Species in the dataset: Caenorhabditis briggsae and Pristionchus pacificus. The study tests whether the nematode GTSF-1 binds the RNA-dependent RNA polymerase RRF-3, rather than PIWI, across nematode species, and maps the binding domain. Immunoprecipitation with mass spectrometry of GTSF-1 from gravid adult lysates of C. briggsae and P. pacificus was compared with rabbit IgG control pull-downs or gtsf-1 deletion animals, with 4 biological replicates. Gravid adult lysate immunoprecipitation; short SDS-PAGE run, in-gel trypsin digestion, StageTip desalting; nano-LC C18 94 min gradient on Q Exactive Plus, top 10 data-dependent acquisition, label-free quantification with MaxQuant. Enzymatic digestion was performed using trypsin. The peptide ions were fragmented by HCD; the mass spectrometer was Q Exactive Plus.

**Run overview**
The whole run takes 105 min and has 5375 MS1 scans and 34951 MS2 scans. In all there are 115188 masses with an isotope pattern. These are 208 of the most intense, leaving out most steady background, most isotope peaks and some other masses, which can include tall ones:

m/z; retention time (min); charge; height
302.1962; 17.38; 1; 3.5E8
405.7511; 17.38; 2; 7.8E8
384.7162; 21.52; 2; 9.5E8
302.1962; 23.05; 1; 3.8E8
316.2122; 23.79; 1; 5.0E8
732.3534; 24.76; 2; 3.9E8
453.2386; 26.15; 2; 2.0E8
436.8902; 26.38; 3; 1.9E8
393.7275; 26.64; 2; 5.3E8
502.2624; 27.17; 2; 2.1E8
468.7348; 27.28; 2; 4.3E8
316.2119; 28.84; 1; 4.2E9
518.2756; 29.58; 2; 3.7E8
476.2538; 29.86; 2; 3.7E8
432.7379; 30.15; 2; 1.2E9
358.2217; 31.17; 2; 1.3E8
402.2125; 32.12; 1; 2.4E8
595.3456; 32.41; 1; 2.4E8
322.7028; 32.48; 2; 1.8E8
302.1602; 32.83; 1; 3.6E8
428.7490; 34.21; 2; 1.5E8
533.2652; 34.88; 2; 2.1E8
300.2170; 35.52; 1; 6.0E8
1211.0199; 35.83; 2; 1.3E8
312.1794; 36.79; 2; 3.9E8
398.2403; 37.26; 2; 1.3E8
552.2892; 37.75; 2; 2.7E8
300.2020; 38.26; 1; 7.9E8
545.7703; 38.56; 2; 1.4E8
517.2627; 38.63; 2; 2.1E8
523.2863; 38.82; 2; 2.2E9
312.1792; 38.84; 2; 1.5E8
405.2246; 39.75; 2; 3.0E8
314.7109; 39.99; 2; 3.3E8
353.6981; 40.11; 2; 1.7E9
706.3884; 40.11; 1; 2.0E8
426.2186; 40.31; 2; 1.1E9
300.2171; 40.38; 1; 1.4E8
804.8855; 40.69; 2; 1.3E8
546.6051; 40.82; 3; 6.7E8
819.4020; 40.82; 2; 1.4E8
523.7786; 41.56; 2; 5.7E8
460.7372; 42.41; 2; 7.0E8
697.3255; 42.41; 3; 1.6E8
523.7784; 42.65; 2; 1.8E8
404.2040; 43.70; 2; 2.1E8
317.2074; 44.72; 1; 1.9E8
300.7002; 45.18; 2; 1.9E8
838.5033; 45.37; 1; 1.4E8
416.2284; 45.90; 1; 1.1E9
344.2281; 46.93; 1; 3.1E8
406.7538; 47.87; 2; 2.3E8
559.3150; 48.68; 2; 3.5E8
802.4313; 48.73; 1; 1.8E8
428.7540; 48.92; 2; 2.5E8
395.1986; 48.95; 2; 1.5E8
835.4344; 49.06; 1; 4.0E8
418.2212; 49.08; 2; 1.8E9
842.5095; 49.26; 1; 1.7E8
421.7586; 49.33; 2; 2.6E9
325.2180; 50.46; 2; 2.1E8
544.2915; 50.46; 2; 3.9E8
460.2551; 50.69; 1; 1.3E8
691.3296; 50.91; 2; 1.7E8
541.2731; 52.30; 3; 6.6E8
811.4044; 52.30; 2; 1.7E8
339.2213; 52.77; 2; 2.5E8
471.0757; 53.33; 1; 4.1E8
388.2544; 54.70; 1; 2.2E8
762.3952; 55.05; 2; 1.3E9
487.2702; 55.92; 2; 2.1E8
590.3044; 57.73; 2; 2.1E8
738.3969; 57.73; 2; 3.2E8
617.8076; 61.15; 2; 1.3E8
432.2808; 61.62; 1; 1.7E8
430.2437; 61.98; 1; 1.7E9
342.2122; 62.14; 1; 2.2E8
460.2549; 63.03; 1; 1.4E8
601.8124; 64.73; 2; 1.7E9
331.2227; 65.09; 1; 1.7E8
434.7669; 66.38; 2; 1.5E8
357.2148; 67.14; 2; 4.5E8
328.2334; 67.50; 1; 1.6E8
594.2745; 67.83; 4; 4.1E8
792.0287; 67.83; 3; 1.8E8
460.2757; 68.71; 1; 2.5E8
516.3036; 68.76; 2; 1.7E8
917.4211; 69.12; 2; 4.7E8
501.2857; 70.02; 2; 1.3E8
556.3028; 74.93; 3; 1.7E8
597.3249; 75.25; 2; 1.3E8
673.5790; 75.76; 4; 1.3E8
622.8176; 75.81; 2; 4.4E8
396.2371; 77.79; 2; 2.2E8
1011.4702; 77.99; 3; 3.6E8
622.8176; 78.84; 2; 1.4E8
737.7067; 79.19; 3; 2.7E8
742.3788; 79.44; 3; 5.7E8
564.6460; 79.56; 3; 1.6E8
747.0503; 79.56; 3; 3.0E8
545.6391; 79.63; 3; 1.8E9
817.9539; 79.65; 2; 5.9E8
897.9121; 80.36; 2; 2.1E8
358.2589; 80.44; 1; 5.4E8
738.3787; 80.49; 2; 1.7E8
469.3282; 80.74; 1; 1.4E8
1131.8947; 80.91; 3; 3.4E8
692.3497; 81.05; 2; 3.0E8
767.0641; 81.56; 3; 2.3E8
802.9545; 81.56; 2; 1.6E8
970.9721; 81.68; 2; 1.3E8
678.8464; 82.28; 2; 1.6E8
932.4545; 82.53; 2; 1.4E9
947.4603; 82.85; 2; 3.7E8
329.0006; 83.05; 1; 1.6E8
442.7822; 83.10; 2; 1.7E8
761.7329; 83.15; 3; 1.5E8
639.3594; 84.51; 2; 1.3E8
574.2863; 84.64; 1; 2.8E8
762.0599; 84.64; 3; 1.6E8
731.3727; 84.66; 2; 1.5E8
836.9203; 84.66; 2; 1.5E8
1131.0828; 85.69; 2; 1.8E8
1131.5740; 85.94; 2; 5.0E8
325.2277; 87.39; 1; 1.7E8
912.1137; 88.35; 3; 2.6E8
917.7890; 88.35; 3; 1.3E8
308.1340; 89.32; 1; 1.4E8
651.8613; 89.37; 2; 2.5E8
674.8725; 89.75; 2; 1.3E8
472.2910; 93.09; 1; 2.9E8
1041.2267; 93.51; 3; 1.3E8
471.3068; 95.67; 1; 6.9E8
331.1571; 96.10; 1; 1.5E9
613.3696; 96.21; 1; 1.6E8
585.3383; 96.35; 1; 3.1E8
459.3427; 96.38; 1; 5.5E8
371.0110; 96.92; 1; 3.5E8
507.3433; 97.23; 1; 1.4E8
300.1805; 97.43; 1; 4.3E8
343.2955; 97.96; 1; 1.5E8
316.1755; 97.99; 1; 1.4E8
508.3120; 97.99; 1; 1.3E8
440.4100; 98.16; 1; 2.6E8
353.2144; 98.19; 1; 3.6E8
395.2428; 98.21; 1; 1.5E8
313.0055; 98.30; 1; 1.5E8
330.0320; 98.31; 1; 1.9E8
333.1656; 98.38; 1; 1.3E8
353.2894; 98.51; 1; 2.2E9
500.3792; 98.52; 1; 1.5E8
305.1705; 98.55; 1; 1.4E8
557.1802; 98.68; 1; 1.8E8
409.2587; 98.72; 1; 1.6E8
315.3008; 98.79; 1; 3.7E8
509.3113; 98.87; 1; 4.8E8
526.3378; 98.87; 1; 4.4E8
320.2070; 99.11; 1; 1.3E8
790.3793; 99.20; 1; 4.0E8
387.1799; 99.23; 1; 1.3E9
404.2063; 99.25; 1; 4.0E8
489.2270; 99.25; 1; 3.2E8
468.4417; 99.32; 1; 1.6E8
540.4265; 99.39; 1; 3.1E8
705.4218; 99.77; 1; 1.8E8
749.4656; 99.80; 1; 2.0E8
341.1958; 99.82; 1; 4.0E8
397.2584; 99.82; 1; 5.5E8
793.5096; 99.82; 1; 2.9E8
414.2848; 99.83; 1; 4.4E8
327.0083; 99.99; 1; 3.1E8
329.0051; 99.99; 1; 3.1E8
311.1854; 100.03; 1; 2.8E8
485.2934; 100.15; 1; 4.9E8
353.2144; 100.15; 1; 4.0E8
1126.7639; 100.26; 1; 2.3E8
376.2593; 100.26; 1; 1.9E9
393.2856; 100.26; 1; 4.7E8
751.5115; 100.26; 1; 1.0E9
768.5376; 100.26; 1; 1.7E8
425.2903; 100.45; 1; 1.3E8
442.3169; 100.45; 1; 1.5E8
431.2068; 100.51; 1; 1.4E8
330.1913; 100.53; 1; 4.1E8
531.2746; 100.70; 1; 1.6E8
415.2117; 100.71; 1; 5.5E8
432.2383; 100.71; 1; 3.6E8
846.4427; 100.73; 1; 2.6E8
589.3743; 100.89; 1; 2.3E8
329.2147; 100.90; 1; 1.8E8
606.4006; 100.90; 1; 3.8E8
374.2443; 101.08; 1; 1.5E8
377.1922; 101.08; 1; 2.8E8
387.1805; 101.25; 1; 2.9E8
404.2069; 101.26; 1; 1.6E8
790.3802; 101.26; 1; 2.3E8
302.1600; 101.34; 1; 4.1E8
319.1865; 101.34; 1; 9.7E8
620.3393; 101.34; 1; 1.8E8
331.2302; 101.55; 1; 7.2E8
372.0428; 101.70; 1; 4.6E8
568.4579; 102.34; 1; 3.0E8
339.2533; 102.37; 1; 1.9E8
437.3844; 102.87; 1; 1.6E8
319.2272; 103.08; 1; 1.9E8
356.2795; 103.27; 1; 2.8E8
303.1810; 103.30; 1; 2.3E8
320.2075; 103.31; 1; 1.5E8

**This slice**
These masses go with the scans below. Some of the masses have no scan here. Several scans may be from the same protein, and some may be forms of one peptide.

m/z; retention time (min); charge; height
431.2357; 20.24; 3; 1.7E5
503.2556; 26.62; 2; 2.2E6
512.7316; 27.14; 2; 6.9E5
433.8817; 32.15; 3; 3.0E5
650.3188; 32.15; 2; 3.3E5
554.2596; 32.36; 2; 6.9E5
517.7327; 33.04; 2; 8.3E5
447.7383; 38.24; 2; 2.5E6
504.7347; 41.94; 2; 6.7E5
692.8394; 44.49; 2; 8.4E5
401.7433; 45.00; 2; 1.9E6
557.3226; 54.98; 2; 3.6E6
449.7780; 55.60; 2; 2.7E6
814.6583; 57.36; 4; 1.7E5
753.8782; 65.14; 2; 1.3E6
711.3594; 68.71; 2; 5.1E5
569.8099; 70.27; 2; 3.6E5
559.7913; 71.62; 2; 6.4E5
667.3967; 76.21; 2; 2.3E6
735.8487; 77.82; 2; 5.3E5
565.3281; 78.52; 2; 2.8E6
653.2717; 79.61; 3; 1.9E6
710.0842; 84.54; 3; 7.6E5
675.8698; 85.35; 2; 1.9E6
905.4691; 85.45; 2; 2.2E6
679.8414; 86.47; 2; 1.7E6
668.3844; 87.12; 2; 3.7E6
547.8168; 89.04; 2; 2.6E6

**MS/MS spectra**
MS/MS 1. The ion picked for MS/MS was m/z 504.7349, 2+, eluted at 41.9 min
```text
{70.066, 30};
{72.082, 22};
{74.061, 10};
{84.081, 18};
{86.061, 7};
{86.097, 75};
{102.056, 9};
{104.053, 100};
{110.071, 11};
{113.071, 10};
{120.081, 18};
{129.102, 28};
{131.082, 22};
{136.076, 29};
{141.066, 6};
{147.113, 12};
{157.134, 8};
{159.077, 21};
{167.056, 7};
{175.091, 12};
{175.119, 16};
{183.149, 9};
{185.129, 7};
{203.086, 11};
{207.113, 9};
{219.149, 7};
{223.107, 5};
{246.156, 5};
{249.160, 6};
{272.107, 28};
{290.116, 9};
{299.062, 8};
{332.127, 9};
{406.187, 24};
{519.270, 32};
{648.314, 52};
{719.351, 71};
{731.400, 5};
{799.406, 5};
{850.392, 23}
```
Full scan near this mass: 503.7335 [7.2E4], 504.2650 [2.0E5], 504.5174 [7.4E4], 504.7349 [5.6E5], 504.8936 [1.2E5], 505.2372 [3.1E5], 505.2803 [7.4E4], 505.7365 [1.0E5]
What each peak is:
74.061 → imm(T)
86.097 → imm(L/I)
102.056 → imm(E)
104.053 → imm(M)
131.082 → a2
141.066 → b2-H2O
159.077 → b2
175.091 → int(MA-CO)
175.119 → y1
203.086 → int(MA)
246.156 → y2
272.107 → b3-H2O
290.116 → b3
332.127 → int(MAE)
406.187 → y3
519.270 → y4
648.314 → y5
719.351 → y6
850.392 → y7
Peptide call: GTMAELC[+57.0215]AR (prob. 0.99)

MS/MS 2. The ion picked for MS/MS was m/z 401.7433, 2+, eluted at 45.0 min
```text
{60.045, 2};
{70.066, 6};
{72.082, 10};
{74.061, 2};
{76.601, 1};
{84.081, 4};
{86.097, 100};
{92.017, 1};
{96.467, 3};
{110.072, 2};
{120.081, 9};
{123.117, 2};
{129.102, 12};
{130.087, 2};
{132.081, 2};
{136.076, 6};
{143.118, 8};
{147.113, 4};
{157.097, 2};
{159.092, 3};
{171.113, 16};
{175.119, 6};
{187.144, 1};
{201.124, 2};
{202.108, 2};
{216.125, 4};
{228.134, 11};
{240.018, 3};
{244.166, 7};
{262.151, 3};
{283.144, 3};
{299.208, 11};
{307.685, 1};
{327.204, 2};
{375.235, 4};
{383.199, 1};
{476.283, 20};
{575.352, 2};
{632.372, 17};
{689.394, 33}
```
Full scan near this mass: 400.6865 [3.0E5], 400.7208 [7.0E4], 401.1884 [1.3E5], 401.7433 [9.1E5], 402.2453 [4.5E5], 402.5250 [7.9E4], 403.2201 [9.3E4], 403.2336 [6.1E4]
What each peak is:
60.045 → imm(S)
72.082 → imm(V)
74.061 → imm(T)
86.097 → imm(L/I)
129.102 → int(GV-CO)
143.118 → a2
157.097 → int(GV)
171.113 → b2
175.119 → y1
201.124 → int(VT)
228.134 → b3
262.151 → y2
299.208 → a4
307.685 → y6-H2O²⁺
327.204 → b4
375.235 → y3
476.283 → y4
575.352 → y5
632.372 → y6
689.394 → y7
Peptide call: LGGVTLSR (prob. 0.99)

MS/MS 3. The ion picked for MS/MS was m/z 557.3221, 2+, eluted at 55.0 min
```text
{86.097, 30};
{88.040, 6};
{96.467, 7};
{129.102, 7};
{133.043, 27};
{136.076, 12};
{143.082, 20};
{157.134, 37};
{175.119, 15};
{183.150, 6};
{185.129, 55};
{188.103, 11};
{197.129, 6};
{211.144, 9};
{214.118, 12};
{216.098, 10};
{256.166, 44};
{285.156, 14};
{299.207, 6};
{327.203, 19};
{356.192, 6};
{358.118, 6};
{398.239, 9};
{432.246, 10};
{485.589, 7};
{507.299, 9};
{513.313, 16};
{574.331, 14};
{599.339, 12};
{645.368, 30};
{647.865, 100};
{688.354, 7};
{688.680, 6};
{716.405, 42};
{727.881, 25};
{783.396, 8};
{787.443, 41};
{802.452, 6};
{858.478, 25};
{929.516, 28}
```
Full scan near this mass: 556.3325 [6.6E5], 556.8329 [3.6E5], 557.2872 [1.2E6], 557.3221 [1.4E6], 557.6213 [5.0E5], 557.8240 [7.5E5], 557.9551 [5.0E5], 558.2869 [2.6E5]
What each peak is:
86.097 → imm(L/I)
143.082 → int(AA)
157.134 → a2
175.119 → y1
185.129 → b2
188.103 → int(TN-CO)
214.118 → int(AAA)
216.098 → int(TN)
256.166 → b3
285.156 → int(AAAA)
299.207 → a4
327.203 → b4
398.239 → b5
574.331 → y5
645.368 → y6
716.405 → y7
787.443 → y8
858.478 → y9
929.516 → y10
Peptide call: ALAAAAATNALR (prob. 0.99)

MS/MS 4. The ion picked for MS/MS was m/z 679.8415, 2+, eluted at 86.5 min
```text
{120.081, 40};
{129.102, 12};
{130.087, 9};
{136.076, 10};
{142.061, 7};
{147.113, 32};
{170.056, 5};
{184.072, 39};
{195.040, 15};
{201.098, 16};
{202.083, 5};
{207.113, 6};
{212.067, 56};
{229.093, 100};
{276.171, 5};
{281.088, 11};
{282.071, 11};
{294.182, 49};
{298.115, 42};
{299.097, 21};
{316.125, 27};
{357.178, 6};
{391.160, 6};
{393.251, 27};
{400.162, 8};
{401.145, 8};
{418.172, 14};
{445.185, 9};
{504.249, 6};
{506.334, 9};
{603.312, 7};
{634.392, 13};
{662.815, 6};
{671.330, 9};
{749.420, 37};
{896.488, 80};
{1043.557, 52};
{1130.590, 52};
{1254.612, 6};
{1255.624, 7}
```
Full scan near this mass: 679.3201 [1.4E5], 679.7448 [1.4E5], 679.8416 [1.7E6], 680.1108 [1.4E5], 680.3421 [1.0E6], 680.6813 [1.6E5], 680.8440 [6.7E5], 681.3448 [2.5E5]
What each peak is:
120.081 → imm(F)
129.102 → y1-H2O
130.087 → y1-NH3
147.113 → y1
184.072 → int(NS-H2O)
201.098 → a2
202.083 → int(NS)
212.067 → b2-NH3
229.093 → b2
276.171 → y2-H2O
294.182 → y2
298.115 → b3-H2O
299.097 → b3-NH3
316.125 → b3
357.178 → int(DQI)
391.160 → int(FDQ)
393.251 → y3
445.185 → b4-H2O
504.249 → int(FDQI)
506.334 → y4
634.392 → y5
671.330 → parent-NH3²⁺
749.420 → y6
896.488 → y7
1043.557 → y8
1130.590 → y9
Peptide call: NNSFFDQIVFK (prob. 0.99)

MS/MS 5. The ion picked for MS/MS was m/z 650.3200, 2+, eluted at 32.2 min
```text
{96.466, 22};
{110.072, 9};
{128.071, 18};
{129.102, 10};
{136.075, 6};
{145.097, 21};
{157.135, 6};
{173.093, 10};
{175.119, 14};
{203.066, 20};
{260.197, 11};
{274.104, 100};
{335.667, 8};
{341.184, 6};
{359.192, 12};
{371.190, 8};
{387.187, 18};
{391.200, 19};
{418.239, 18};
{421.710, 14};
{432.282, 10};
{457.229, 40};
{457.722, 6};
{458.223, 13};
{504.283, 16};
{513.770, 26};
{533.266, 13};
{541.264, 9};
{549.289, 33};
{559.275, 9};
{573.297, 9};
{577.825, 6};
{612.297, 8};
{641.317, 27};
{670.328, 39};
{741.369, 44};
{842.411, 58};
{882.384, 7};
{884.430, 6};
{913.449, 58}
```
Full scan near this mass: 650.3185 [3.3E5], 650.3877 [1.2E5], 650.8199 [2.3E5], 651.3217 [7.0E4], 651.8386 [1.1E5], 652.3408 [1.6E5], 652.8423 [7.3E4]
What each peak is:
110.072 → imm(H)
145.097 → int(AT-CO)
173.093 → int(AT)
175.119 → y1
203.066 → b2
274.104 → b3
335.667 → y6²⁺
359.192 → a4
371.190 → y7²⁺
387.187 → b4
418.239 → y4
421.710 → y8²⁺
457.229 → y9²⁺
458.223 → b5
513.770 → y10²⁺
533.266 → y5
541.264 → b6-H2O
549.289 → y11²⁺
559.275 → b6
612.297 → b7-H2O
641.317 → parent-H2O²⁺
670.328 → y6
741.369 → y7
842.411 → y8
913.449 → y9
Peptide call: SDALATAHDATAR (prob. 0.99)

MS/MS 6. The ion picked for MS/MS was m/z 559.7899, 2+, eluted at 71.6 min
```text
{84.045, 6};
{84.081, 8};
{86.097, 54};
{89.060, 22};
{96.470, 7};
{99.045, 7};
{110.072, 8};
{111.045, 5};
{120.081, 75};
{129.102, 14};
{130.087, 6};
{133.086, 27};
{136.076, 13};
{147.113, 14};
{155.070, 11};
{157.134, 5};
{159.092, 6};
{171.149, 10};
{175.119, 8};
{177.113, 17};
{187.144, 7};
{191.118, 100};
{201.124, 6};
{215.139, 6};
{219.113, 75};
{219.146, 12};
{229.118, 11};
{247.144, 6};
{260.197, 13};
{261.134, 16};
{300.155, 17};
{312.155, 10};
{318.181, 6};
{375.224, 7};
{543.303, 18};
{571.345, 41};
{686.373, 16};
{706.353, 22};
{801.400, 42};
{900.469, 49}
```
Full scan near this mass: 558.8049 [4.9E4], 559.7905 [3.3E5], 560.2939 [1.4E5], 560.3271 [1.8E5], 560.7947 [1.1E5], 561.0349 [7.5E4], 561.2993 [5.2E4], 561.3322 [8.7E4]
What each peak is:
84.081 → imm(K-NH3)
86.097 → imm(L/I)
120.081 → imm(F)
129.102 → y1-H2O
130.087 → y1-NH3
147.113 → y1
191.118 → a2
201.124 → int(DI-CO)
219.113 → b2
229.118 → int(DI)
247.144 → int(FV)
260.197 → y2
312.155 → int(DPV)
318.181 → b3
375.224 → y3
571.345 → y5
686.373 → y6
801.400 → y7
900.469 → y8
Peptide call: AFVDDPVDIK (prob. 0.99)

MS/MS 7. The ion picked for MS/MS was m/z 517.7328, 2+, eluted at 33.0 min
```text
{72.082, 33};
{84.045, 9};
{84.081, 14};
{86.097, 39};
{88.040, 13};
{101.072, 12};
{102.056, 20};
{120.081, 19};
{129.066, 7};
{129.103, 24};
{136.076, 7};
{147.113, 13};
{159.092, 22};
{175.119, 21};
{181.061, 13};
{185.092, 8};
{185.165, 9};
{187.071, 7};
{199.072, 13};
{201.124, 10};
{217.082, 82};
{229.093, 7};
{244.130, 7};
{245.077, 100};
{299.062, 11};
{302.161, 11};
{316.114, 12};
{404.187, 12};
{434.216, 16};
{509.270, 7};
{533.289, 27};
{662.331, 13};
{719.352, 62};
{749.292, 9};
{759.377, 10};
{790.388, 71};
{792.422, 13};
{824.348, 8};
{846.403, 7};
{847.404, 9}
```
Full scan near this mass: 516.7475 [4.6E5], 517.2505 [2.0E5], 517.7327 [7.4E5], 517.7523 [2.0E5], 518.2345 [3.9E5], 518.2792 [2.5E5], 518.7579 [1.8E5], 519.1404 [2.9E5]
What each peak is:
72.082 → imm(V)
84.045 → imm(E-H2O)
88.040 → a1
101.072 → int(AG-CO)
102.056 → imm(E)
129.066 → int(AG)
175.119 → y1
187.071 → int(GE)
217.082 → a2
245.077 → b2
316.114 → b3
434.216 → y3
533.289 → y4
662.331 → y5
719.352 → y6
790.388 → y7
Peptide call: DEAGEVC[+57.0215]VR (prob. 0.99)

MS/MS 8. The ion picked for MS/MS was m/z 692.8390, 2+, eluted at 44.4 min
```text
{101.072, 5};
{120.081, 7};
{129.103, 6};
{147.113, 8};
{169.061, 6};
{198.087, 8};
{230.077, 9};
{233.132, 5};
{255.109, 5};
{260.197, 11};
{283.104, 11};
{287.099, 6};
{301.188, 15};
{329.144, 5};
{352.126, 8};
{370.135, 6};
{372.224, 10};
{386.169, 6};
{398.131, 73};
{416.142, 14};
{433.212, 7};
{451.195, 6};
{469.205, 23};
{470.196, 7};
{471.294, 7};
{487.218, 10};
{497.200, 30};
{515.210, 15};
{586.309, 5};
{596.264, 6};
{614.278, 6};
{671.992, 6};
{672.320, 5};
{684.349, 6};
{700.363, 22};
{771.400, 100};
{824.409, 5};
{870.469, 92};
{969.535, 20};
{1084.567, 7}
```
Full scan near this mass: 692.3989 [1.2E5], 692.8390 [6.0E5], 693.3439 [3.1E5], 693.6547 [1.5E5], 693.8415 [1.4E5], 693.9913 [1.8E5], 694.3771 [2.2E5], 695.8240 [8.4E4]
What each peak is:
129.103 → y1-H2O
147.113 → y1
169.061 → b2-H2O
230.077 → int(ND)
283.104 → b4-H2O
287.099 → int(GGGD)
301.188 → y3
329.144 → int(NDV)
372.224 → y4
398.131 → b5-H2O
416.142 → b5
471.294 → y5
487.218 → a6
497.200 → b6-H2O
515.210 → b6
596.264 → b7-H2O
614.278 → b7
700.363 → y7
771.400 → y8
870.469 → y9
969.535 → y10
1084.567 → y11
Peptide call: EGGGDVVANDVAGPK (prob. 0.99)

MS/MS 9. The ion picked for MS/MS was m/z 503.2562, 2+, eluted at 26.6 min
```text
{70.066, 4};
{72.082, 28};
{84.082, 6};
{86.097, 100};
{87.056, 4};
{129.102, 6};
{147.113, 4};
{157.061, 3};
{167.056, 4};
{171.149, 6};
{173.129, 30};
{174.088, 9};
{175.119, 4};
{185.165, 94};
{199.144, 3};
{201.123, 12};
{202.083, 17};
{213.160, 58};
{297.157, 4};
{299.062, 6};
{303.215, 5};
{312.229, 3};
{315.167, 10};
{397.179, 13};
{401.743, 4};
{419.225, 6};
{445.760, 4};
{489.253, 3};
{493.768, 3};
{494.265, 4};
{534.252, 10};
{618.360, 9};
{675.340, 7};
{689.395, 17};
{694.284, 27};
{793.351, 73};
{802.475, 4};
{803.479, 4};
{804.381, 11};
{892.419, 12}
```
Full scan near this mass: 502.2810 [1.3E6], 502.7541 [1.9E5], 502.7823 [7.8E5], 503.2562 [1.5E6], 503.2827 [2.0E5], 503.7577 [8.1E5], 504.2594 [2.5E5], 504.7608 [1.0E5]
What each peak is:
72.082 → imm(V)
84.082 → imm(K-NH3)
86.097 → imm(L/I)
87.056 → imm(N)
129.102 → y1-H2O
147.113 → y1
171.149 → int(VV-CO)
174.088 → int(NS-CO)
185.165 → a2
199.144 → int(VV)
202.083 → int(NS)
213.160 → b2
312.229 → b3
397.179 → y7²⁺
419.225 → y4
534.252 → y5
694.284 → y6
793.351 → y7
892.419 → y8
Peptide call: IVVC[+57.0215]DANSK (prob. 0.99)

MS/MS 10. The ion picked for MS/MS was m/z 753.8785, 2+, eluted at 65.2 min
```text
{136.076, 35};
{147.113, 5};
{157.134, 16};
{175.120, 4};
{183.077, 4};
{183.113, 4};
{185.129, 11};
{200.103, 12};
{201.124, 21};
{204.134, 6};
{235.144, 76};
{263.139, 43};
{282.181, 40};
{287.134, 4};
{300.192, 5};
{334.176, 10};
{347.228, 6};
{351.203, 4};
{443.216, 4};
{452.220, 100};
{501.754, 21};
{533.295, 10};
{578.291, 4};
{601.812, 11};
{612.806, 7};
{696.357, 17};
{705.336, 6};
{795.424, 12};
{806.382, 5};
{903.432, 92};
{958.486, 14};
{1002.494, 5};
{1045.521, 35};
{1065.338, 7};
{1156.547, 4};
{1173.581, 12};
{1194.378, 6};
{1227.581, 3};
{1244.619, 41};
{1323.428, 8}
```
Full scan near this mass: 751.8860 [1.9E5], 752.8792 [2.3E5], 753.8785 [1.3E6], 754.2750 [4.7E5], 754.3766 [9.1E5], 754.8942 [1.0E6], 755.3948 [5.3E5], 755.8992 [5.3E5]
What each peak is:
136.076 → imm(Y)
147.113 → y1
183.113 → int(SL-H2O)
200.103 → int(AQ)
201.124 → int(SL)
235.144 → a2
263.139 → b2
287.134 → int(AQS)
334.176 → b3
347.228 → y3
533.295 → y5
578.291 → y10-H2O²⁺
696.357 → y6
795.424 → y7
958.486 → y8
1045.521 → y9
1156.547 → y10-NH3
1173.581 → y10
1227.581 → y11-NH3
1244.619 → y11
Peptide call: YVAQSYVYGESLK (prob. 0.99)

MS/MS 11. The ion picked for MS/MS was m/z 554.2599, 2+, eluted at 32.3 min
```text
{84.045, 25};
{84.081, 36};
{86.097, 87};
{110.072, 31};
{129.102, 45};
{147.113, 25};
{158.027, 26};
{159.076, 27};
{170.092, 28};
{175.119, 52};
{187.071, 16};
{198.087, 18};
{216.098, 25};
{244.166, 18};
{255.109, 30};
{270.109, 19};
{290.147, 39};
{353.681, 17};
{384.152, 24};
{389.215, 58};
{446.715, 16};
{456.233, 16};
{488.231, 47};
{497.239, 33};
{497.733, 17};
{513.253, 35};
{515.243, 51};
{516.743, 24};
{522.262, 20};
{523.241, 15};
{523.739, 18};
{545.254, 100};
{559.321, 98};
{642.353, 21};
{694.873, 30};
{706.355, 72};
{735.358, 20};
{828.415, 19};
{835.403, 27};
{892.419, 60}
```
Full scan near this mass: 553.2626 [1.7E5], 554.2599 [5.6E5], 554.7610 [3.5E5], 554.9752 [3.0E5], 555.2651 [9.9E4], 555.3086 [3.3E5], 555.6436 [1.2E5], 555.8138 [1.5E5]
What each peak is:
84.045 → imm(E-H2O)
86.097 → imm(L/I)
159.076 → int(GT)
175.119 → y1
187.071 → int(GE)
198.087 → b3-H2O
216.098 → b3
255.109 → b4-H2O
290.147 → y2
353.681 → y6²⁺
384.152 → b5-H2O
389.215 → y3
446.715 → y8²⁺
488.231 → y9-H2O²⁺
497.239 → y9²⁺
516.743 → y10-H2O²⁺
522.262 → parent-CH4SO²⁺
545.254 → parent-H2O²⁺
559.321 → y5
706.355 → y6
835.403 → y7
892.419 → y8
Peptide call: GGTGEM[+15.9949]GLVDR (prob. 0.99)

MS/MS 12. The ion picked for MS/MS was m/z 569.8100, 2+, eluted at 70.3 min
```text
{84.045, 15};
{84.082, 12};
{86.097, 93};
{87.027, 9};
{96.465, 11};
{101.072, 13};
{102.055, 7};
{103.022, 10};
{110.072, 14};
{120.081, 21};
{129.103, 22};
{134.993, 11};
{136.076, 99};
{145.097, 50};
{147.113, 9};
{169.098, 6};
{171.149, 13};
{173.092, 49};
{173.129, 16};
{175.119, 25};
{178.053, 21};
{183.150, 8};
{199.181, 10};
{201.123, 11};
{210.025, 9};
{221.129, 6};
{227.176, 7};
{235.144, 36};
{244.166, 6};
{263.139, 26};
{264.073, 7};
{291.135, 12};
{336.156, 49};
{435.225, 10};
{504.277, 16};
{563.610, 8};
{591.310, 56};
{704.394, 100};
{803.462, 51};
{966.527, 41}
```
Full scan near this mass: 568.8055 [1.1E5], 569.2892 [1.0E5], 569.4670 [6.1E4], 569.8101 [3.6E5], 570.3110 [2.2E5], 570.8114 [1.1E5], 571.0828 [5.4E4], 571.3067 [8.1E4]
What each peak is:
84.045 → imm(E-H2O)
86.097 → imm(L/I)
102.055 → imm(E)
136.076 → imm(Y)
145.097 → a2
173.092 → b2
173.129 → int(LS-CO)
175.119 → y1
201.123 → int(LS)
235.144 → int(YV-CO)
263.139 → int(YV)
336.156 → b3
435.225 → b4
504.277 → y4
591.310 → y5
704.394 → y6
803.462 → y7
966.527 → y8
Peptide call: TAYVLSSLER (prob. 0.99)

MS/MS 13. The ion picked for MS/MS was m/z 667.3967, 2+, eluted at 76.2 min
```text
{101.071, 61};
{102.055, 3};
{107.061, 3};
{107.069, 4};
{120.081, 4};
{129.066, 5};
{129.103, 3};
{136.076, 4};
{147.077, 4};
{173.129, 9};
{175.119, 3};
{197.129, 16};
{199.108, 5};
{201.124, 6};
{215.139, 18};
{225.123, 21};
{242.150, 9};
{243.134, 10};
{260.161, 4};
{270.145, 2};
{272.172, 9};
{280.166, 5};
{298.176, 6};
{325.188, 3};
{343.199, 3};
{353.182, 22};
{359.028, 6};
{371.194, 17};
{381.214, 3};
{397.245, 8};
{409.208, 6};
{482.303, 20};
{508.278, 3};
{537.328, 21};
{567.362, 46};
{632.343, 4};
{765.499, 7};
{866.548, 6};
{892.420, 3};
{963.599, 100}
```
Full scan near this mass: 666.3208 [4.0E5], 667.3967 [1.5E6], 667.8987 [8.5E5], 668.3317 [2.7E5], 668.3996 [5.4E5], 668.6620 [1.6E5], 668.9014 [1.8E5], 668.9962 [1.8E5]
What each peak is:
101.071 → imm(Q)
102.055 → a1
173.129 → int(TV-CO)
175.119 → y1
197.129 → int(VP)
199.108 → int(PT)
201.124 → int(TV)
215.139 → a2
225.123 → b2-H2O
242.150 → int(LQ)
243.134 → b2
272.172 → y2
280.166 → int(PTV-H2O)
298.176 → int(PTV)
343.199 → a3
353.182 → b3-H2O
371.194 → b3
397.245 → int(PTVV)
482.303 → y9²⁺
537.328 → y10-H2O²⁺
567.362 → y5
765.499 → y7
866.548 → y8
963.599 → y9
Peptide call: ELQPTVVPVVPR (prob. 0.99)

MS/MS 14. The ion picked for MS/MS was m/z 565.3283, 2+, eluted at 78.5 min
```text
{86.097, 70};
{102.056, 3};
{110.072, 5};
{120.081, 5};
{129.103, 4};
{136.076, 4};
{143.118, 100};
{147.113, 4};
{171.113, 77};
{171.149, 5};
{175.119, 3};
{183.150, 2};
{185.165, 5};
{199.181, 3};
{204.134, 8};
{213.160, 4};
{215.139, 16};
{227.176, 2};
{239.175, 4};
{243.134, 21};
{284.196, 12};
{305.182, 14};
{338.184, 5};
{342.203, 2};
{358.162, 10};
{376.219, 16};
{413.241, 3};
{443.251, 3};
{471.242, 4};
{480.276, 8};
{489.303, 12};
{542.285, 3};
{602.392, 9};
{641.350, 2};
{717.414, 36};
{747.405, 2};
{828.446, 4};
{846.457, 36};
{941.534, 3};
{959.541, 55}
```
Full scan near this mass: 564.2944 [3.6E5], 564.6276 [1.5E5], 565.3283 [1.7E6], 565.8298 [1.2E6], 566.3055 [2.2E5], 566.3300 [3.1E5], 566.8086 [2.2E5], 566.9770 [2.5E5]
What each peak is:
86.097 → imm(L/I)
102.056 → imm(E)
129.103 → y1-H2O
143.118 → a2
147.113 → y1
171.113 → b2
185.165 → int(VL-CO)
199.181 → int(II-CO)
204.134 → y2
213.160 → int(VL)
215.139 → int(LE-CO)
227.176 → int(II)
243.134 → int(LE)
284.196 → b3
305.182 → y3
342.203 → int(VLE)
358.162 → int(LED)
376.219 → y4
413.241 → b4
471.242 → int(LEDI)
480.276 → y9²⁺
489.303 → y5
602.392 → y6
641.350 → b6
717.414 → y7
828.446 → y8-H2O
846.457 → y8
941.534 → y9-H2O
959.541 → y9
Peptide call: AVLEDIIATGK (prob. 0.99)

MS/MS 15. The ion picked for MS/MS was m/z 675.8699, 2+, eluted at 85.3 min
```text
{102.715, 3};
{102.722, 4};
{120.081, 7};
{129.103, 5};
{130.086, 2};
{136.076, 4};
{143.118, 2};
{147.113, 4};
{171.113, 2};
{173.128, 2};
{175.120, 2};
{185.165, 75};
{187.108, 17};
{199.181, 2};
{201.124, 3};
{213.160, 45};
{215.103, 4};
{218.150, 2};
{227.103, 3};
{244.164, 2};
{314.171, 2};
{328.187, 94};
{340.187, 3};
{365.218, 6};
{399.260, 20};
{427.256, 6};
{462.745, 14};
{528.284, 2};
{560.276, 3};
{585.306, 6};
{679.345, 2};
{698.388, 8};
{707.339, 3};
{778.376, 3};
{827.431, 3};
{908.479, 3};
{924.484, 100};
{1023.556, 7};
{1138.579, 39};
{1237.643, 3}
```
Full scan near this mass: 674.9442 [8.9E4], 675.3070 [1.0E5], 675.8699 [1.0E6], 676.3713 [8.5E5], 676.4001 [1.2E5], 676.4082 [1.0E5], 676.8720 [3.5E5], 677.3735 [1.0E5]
What each peak is:
120.081 → imm(F)
129.103 → y1-H2O
130.086 → y1-NH3
136.076 → imm(Y)
143.118 → int(LG-CO)
147.113 → y1
171.113 → int(LG)
185.165 → a2
187.108 → int(VD-CO)
201.124 → y2-NH3
213.160 → b2
215.103 → int(VD)
218.150 → y2
227.103 → int(PE)
314.171 → int(VDV)
328.187 → b3
340.187 → int(PEL)
365.218 → y3
399.260 → a4
427.256 → b4
462.745 → y8²⁺
528.284 → y4
560.276 → int(PELGY)
585.306 → y5
698.388 → y6
707.339 → int(PELGYF)
827.431 → y7
924.484 → y8
1023.556 → y9
1138.579 → y10
1237.643 → y11
Peptide call: LVDVPELGYFAK (prob. 0.99)

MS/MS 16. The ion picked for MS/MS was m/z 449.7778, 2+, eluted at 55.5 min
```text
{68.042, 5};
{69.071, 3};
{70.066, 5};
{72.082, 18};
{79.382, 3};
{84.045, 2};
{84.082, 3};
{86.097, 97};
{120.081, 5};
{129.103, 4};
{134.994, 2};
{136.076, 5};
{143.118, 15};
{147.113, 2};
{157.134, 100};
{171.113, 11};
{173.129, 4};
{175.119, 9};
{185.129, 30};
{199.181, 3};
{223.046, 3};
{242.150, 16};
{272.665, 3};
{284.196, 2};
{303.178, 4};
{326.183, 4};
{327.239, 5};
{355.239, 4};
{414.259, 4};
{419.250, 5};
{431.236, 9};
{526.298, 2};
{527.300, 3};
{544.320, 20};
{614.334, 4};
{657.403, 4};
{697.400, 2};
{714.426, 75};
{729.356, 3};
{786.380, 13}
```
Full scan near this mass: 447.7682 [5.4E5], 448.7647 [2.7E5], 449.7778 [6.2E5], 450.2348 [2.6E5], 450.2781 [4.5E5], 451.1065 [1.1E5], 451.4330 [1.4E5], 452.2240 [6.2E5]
What each peak is:
84.045 → imm(Q-NH3)
86.097 → imm(L/I)
143.118 → int(IG-CO)
157.134 → a2
171.113 → int(IG)
175.119 → y1
185.129 → b2
242.150 → b3
272.665 → y4²⁺
284.196 → int(IGL)
303.178 → y2
414.259 → y7²⁺
431.236 → y3
544.320 → y4
657.403 → y5
697.400 → y6-NH3
714.426 → y6
Peptide call: AIGLLQQR (prob. 0.99)

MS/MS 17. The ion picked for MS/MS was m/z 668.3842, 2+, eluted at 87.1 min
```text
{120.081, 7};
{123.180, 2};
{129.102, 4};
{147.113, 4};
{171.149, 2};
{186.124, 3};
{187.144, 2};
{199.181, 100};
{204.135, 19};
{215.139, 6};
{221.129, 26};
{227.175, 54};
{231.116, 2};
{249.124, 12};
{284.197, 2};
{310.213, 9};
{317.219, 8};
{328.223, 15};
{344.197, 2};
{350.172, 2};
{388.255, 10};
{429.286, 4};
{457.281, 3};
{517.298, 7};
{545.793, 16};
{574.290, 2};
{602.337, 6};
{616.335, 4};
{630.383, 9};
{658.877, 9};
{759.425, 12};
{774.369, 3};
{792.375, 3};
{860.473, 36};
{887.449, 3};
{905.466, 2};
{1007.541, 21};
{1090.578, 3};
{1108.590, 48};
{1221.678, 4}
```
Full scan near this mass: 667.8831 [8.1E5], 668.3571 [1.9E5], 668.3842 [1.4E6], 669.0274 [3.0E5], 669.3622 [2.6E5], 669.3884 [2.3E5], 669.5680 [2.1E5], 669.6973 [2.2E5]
What each peak is:
120.081 → imm(F)
129.102 → y1-H2O
147.113 → y1
186.124 → y2-H2O
187.144 → int(LT-CO)
199.181 → a2
204.135 → y2
215.139 → int(LT)
221.129 → int(TF-CO)
227.175 → b2
249.124 → int(TF)
310.213 → b3-H2O
317.219 → y3
328.223 → b3
350.172 → int(TFT)
388.255 → y4
457.281 → b4-H2O
517.298 → y5
545.793 → y10-H2O²⁺
602.337 → y11-H2O²⁺
630.383 → y6
658.877 → parent-H2O²⁺
759.425 → y7
860.473 → y8
1007.541 → y9
1090.578 → y10-H2O
1108.590 → y10
1221.678 → y11
Peptide call: LLTFTELEALGK at M+1 (prob. 0.99)

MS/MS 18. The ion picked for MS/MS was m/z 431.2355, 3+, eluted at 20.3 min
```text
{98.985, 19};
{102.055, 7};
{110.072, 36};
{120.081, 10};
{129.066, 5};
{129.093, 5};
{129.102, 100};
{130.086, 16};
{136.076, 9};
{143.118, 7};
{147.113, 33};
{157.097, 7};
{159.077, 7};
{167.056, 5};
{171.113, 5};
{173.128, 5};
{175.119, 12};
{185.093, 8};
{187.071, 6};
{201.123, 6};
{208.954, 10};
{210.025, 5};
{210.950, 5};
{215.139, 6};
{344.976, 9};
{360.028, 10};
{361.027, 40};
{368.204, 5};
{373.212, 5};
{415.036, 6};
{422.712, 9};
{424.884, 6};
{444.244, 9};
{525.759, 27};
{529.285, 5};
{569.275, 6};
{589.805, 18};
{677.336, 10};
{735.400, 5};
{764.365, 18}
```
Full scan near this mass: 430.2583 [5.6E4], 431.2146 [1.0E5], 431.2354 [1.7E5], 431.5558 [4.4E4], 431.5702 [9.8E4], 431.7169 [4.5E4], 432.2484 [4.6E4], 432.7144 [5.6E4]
What each peak is:
102.055 → imm(E)
129.102 → y1-H2O
130.086 → y1-NH3
136.076 → imm(Y)
147.113 → y1
368.204 → y6²⁺
373.212 → y3
444.244 → y4
525.759 → y9²⁺
589.805 → y10²⁺
735.400 → y6
Peptide call: LKGEEYKAPEK (prob. 0.95)

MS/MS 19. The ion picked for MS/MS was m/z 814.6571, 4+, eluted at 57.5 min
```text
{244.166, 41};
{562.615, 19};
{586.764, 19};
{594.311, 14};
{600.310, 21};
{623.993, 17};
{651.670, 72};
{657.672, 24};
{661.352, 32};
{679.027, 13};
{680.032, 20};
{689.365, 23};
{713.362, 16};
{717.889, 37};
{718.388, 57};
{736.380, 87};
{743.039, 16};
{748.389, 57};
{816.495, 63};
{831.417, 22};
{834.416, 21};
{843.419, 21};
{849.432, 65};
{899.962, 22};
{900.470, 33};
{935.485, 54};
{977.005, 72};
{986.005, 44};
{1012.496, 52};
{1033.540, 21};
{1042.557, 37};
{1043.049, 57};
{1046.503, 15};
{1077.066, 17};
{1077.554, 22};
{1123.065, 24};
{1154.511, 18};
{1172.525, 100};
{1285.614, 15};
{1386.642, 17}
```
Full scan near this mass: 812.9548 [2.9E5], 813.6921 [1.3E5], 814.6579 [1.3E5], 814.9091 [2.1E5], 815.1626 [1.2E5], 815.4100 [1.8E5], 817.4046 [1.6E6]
What each peak is:
244.166 → y2
562.615 → b15³⁺
586.764 → y11²⁺
600.310 → b16³⁺
623.993 → b17³⁺
657.672 → b18³⁺
661.352 → y7
748.389 → y8
831.417 → y9-H2O
834.416 → b15-H2O²⁺
843.419 → b15²⁺
849.432 → y9
899.962 → b16²⁺
900.470 → b16²⁺ M+1
935.485 → b17²⁺
977.005 → b18-H2O²⁺
986.005 → b18²⁺
1012.496 → y10
1033.540 → b19-H2O²⁺
1042.557 → b19²⁺
1046.503 → b9
1154.511 → y11-H2O
1172.525 → y11
1285.614 → y12
1386.642 → y13
Peptide call: NAQNRPEHVKPSPETLATIC[+57.0215]YTSGTTGTPK (prob. 0.90)

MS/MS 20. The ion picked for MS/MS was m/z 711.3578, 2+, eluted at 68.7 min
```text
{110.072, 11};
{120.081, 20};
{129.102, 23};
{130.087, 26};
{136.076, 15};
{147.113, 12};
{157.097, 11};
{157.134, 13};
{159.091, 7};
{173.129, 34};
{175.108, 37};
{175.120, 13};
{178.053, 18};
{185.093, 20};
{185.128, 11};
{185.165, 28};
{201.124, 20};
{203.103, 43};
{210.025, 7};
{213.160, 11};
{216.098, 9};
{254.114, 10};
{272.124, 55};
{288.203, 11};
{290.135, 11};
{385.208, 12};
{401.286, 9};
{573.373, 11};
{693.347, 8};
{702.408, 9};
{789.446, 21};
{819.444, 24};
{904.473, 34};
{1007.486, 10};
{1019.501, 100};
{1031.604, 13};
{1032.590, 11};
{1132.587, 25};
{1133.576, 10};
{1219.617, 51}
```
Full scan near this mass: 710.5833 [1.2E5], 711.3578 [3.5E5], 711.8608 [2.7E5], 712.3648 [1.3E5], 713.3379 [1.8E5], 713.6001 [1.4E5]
What each peak is:
157.134 → int(AL-CO)
173.129 → int(SI-CO)
175.108 → a2
175.120 → y1
185.093 → b2-H2O
185.128 → int(AL)
201.124 → int(SI)
203.103 → b2
272.124 → b3-H2O
288.203 → y2
290.135 → b3
385.208 → b4-H2O
401.286 → y3
573.373 → y5
702.408 → y6
789.446 → y7
904.473 → y8
1019.501 → y9
1132.587 → y10
1219.617 → y11
Peptide call: TTSIDDSETALLR (prob. 0.99)

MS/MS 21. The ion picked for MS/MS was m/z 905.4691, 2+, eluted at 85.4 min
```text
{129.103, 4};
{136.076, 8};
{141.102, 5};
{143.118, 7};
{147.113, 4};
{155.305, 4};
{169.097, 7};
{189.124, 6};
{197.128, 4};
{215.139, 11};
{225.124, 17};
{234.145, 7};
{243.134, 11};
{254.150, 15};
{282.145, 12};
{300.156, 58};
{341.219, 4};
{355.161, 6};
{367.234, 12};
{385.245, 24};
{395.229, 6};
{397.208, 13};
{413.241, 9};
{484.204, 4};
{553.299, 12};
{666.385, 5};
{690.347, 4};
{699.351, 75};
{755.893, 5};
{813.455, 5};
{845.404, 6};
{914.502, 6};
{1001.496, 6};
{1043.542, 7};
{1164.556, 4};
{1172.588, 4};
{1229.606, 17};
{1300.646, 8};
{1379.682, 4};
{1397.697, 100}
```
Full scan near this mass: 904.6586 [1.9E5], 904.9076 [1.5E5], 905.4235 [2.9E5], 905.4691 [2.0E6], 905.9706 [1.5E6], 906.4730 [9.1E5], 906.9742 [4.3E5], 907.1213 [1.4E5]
What each peak is:
129.103 → y1-H2O
136.076 → imm(Y)
141.102 → int(PA-CO)
147.113 → y1
169.097 → int(PA)
215.139 → a2
225.124 → b2-H2O
234.145 → y2
243.134 → b2
282.145 → b3-H2O
300.156 → b3
355.161 → int(PAGE)
385.245 → a4
395.229 → b4-H2O
397.208 → y3
413.241 → b4
484.204 → int(PAGEE)
553.299 → y5
666.385 → y6
690.347 → y13-H2O²⁺
699.351 → y13²⁺
755.893 → y14²⁺
813.455 → y7
914.502 → y8
1043.542 → y9
1172.588 → y10
1229.606 → y11
1300.646 → y12
1379.682 → y13-H2O
1397.697 → y13
Peptide call: ELGLPAGEETFIGVYSK (prob. 0.99)

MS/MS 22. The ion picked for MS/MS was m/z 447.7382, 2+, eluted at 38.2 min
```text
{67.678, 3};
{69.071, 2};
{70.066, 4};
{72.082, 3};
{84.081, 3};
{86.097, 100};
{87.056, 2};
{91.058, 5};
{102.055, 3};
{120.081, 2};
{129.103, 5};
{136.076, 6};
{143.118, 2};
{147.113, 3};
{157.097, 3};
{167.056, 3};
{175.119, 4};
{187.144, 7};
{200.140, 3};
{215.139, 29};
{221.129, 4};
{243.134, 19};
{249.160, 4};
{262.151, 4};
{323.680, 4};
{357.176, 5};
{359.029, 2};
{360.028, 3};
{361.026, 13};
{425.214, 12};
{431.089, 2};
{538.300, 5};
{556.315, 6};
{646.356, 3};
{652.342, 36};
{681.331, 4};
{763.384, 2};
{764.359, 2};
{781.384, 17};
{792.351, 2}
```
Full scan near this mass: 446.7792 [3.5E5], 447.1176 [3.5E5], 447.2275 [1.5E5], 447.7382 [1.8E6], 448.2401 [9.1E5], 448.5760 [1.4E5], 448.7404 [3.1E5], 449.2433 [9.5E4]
What each peak is:
86.097 → imm(L/I)
87.056 → imm(N)
102.055 → imm(E)
136.076 → imm(Y)
175.119 → y1
215.139 → a2
243.134 → b2
262.151 → y2
357.176 → b3
425.214 → y3
538.300 → y4
652.342 → y5
764.359 → y6-NH3
781.384 → y6
Peptide call: IENIYSR (prob. 0.99)

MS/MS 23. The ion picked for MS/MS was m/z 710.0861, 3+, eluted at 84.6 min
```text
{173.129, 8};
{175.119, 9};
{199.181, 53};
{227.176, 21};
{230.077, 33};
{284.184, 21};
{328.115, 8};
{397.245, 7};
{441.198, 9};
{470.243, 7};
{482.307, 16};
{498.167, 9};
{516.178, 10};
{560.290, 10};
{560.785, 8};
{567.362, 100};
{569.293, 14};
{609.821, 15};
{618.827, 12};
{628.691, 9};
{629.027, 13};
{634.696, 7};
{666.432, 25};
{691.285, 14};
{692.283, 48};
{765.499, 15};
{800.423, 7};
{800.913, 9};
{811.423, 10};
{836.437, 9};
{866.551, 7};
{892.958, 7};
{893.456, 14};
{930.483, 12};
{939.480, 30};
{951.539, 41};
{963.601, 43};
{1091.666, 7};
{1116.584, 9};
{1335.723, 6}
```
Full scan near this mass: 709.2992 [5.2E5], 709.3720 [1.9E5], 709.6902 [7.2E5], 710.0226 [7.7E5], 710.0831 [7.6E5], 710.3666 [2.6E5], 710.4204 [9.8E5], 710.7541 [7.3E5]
Against scan 13, the neutral mass is about 794.46 Da heavier. Shared peaks include that scan's y1, y5, y7, y8, y9 and y9²⁺.
What each peak is:
175.119 → y1
199.181 → a2
227.176 → b2
284.184 → y5²⁺
328.115 → int(PDD)
397.245 → int(PTVV)
441.198 → int(LPDD)
482.307 → y9²⁺
567.362 → y5
569.293 → int(PDDIK)
634.696 → y17³⁺
666.432 → y6
765.499 → y7
866.551 → y8
951.539 → y17²⁺
963.601 → y9
1091.666 → y10
Peptide call: LLPDDIKELQPTVVPVVPR (prob. 0.90)

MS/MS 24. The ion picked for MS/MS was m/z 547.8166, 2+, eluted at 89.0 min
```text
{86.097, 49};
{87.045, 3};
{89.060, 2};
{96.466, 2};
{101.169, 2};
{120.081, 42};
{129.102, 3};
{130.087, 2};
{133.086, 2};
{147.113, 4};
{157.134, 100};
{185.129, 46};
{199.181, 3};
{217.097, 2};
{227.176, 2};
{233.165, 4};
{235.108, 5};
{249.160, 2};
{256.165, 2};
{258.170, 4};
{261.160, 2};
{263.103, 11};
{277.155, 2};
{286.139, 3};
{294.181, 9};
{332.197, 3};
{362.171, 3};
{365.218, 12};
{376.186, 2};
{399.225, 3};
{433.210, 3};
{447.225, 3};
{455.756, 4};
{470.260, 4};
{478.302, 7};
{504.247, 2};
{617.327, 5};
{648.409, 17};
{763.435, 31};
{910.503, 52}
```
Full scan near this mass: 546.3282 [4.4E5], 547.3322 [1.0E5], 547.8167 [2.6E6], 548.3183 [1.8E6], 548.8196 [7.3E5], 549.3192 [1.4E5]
What each peak is:
86.097 → imm(L/I)
120.081 → imm(F)
129.102 → y1-H2O
130.087 → y1-NH3
147.113 → y1
157.134 → a2
185.129 → b2
233.165 → int(LF-CO)
235.108 → int(FD-CO)
256.165 → int(ALA)
261.160 → int(LF)
263.103 → int(FD)
277.155 → y2-NH3
286.139 → int(DVA)
294.181 → y2
332.197 → b3
362.171 → int(FDV)
365.218 → y3
376.186 → int(LFD)
399.225 → int(DVAL)
433.210 → int(FDVA)
447.225 → b4
455.756 → y8²⁺
478.302 → y4
617.327 → b6
648.409 → y6
763.435 → y7
910.503 → y8
Peptide call: ALFDVALAFK (prob. 0.99)

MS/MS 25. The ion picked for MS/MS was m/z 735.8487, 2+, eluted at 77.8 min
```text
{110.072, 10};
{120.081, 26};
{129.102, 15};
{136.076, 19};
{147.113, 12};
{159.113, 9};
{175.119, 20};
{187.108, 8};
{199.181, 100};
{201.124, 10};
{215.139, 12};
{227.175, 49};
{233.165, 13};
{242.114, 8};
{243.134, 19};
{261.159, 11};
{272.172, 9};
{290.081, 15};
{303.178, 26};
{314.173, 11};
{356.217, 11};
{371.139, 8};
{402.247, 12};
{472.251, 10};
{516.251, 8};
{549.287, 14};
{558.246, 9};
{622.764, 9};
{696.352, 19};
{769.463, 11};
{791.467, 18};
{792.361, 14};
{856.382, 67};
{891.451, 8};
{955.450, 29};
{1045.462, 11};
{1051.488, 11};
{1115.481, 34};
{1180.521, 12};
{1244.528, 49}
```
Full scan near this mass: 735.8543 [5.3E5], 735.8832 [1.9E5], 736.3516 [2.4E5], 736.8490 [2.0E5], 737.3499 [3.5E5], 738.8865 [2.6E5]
What each peak is:
120.081 → imm(F)
175.119 → y1
199.181 → a2
215.139 → int(IE-CO)
227.175 → b2
243.134 → int(IE)
290.081 → int(EC[+57.0215])
303.178 → y3
356.217 → b3
402.247 → y4
516.251 → b4
549.287 → y5
558.246 → y9²⁺
622.764 → y10²⁺
696.352 → y6
856.382 → y7
891.451 → y8-CH4SO
955.450 → y8
1051.488 → y9-CH4SO
1115.481 → y9
1180.521 → y10-CH4SO
1244.528 → y10
Peptide call: LIEC[+57.0215]VC[+57.0215]FM[+15.9949]VGAR (prob. 0.99)

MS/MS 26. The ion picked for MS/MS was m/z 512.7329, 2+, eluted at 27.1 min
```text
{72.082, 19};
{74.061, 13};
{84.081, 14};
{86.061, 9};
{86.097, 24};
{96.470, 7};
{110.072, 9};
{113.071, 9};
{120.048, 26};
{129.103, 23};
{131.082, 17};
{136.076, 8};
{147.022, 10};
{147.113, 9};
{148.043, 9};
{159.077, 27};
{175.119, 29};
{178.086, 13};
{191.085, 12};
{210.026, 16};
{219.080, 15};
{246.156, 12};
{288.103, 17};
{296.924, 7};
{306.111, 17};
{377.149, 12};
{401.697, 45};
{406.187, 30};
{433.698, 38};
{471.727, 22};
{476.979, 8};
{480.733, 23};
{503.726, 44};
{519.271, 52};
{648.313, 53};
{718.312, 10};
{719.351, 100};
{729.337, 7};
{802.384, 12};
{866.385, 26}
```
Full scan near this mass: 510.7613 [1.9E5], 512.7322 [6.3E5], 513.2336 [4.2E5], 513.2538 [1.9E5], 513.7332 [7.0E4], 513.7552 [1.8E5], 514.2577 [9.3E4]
Compared with scan 1, the neutral mass is about 16.00 Da heavier. Shared peaks include scan 1's b2, y1, y2, y3, y4, y5 and y6. Moved by the same mass: that scan's b3 to 306.111, y7 to 866.385.
What each peak is:
74.061 → imm(T)
86.097 → imm(L/I)
131.082 → a2
159.077 → b2
175.119 → y1
191.085 → int(M[+15.9949]A-CO)
219.080 → int(M[+15.9949]A)
246.156 → y2
288.103 → b3-H2O
306.111 → b3
377.149 → b4
401.697 → y7-CH4SO²⁺
406.187 → y3
433.698 → y7²⁺
480.733 → parent-CH4SO²⁺
503.726 → parent-H2O²⁺
519.271 → y4
648.313 → y5
719.351 → y6
802.384 → y7-CH4SO
866.385 → y7
Peptide call: GTM[+15.9949]AELC[+57.0215]AR (prob. 0.99)

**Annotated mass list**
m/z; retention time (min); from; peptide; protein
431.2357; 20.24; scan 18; LKGEEYKAPEK; Elongation factor Ts, mitochondrial (A0A2A6C1E5)
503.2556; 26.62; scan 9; IVVC[+57.0215]DANSK; Long-chain-fatty-acid--CoA ligase (A0A2A6CB17)
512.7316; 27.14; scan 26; GTM[+15.9949]AELC[+57.0215]AR; Long-chain-fatty-acid--CoA ligase (A0A2A6CB17)
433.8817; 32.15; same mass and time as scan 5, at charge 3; SDALATAHDATAR; Elongation factor Ts, mitochondrial (A0A2A6C1E5)
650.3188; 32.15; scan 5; SDALATAHDATAR; Elongation factor Ts, mitochondrial (A0A2A6C1E5)
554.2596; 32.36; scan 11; GGTGEM[+15.9949]GLVDR; Epg-3 (A0A2A6BR10)
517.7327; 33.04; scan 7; DEAGEVC[+57.0215]VR; Long-chain-fatty-acid--CoA ligase (A0A2A6CB17)
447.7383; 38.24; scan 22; IENIYSR; Long-chain-fatty-acid--CoA ligase (A0A2A6CB17)
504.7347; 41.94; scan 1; GTMAELC[+57.0215]AR; Long-chain-fatty-acid--CoA ligase (A0A2A6CB17)
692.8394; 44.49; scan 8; EGGGDVVANDVAGPK; Epg-3 (A0A2A6BR10)
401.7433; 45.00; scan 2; LGGVTLSR; Uncharacterized protein (A0A2A6CHZ9)
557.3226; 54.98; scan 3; ALAAAAATNALR; Uncharacterized protein (A0A2A6CHZ9)
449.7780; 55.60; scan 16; AIGLLQQR; Long-chain-fatty-acid--CoA ligase (A0A2A6CB17)
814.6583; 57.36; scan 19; NAQNRPEHVKPSPETLATIC[+57.0215]YTSGTTGTPK; Long-chain-fatty-acid--CoA ligase (A0A2A6CB17)
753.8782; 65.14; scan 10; YVAQSYVYGESLK; Long-chain-fatty-acid--CoA ligase (A0A2A6CB17)
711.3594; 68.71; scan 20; TTSIDDSETALLR; Elongation factor Ts, mitochondrial (A0A2A6C1E5)
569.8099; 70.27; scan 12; TAYVLSSLER; Fzo-1 (A0A2A6CVG8)
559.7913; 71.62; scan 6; AFVDDPVDIK; Fzo-1 (A0A2A6CVG8)
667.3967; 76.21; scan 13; ELQPTVVPVVPR; Long-chain-fatty-acid--CoA ligase (A0A2A6CB17)
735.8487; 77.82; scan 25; LIEC[+57.0215]VC[+57.0215]FM[+15.9949]VGAR; Long-chain-fatty-acid--CoA ligase (A0A2A6CB17)
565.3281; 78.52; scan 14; AVLEDIIATGK; Long-chain-fatty-acid--CoA ligase (A0A2A6CB17)
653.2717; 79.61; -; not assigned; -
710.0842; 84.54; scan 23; LLPDDIKELQPTVVPVVPR; Long-chain-fatty-acid--CoA ligase (A0A2A6CB17)
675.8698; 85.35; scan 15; LVDVPELGYFAK; Long-chain-fatty-acid--CoA ligase (A0A2A6CB17)
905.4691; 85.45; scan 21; ELGLPAGEETFIGVYSK; Long-chain-fatty-acid--CoA ligase (A0A2A6CB17)
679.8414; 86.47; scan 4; NNSFFDQIVFK; Long-chain-fatty-acid--CoA ligase (A0A2A6CB17)
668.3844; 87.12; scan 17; LLTFTELEALGK at M+1; Long-chain-fatty-acid--CoA ligase (A0A2A6CB17)
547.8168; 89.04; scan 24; ALFDVALAFK; Long-chain-fatty-acid--CoA ligase (A0A2A6CB17)

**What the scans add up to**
- Scans 1, 4, 7, 9, 10, 13, 14, 15, 16, 17, 19, 21, 22, 23, 24, 25 and 26: 16 peptides of Long-chain-fatty-acid--CoA ligase (WBGene00095961, A0A2A6CB17, Pristionchus pacificus). These scans cover residues 146-162, 204-220, 250-291, 334-345, 355-373, 394-403, 414-424, 497-517, 579-585, 588-600, 626-634 and 640-650 of its 704 residues.
- Scans 2 and 3: 2 peptides of Uncharacterized protein (WBGene00118082, A0A2A6CHZ9, Pristionchus pacificus). These scans cover residues 82-93 and 98-105 of its 271 residues.
- Scans 5, 18 and 20: 3 peptides of Elongation factor Ts, mitochondrial (WBGene00115191, A0A2A6C1E5, Pristionchus pacificus). These scans cover residues 763-773, 830-842 and 1150-1162 of its 1199 residues.
- Scans 6 and 12: 2 peptides of Fzo-1 (WBGene00274539, A0A2A6CVG8, Pristionchus pacificus). These scans cover residues 477-486 and 761-770 of its 783 residues.
- Scans 8 and 11: 2 peptides of Epg-3 (WBGene00114300, A0A2A6BR10, Pristionchus pacificus). These scans cover residues 16-30 and 258-268 of its 429 residues.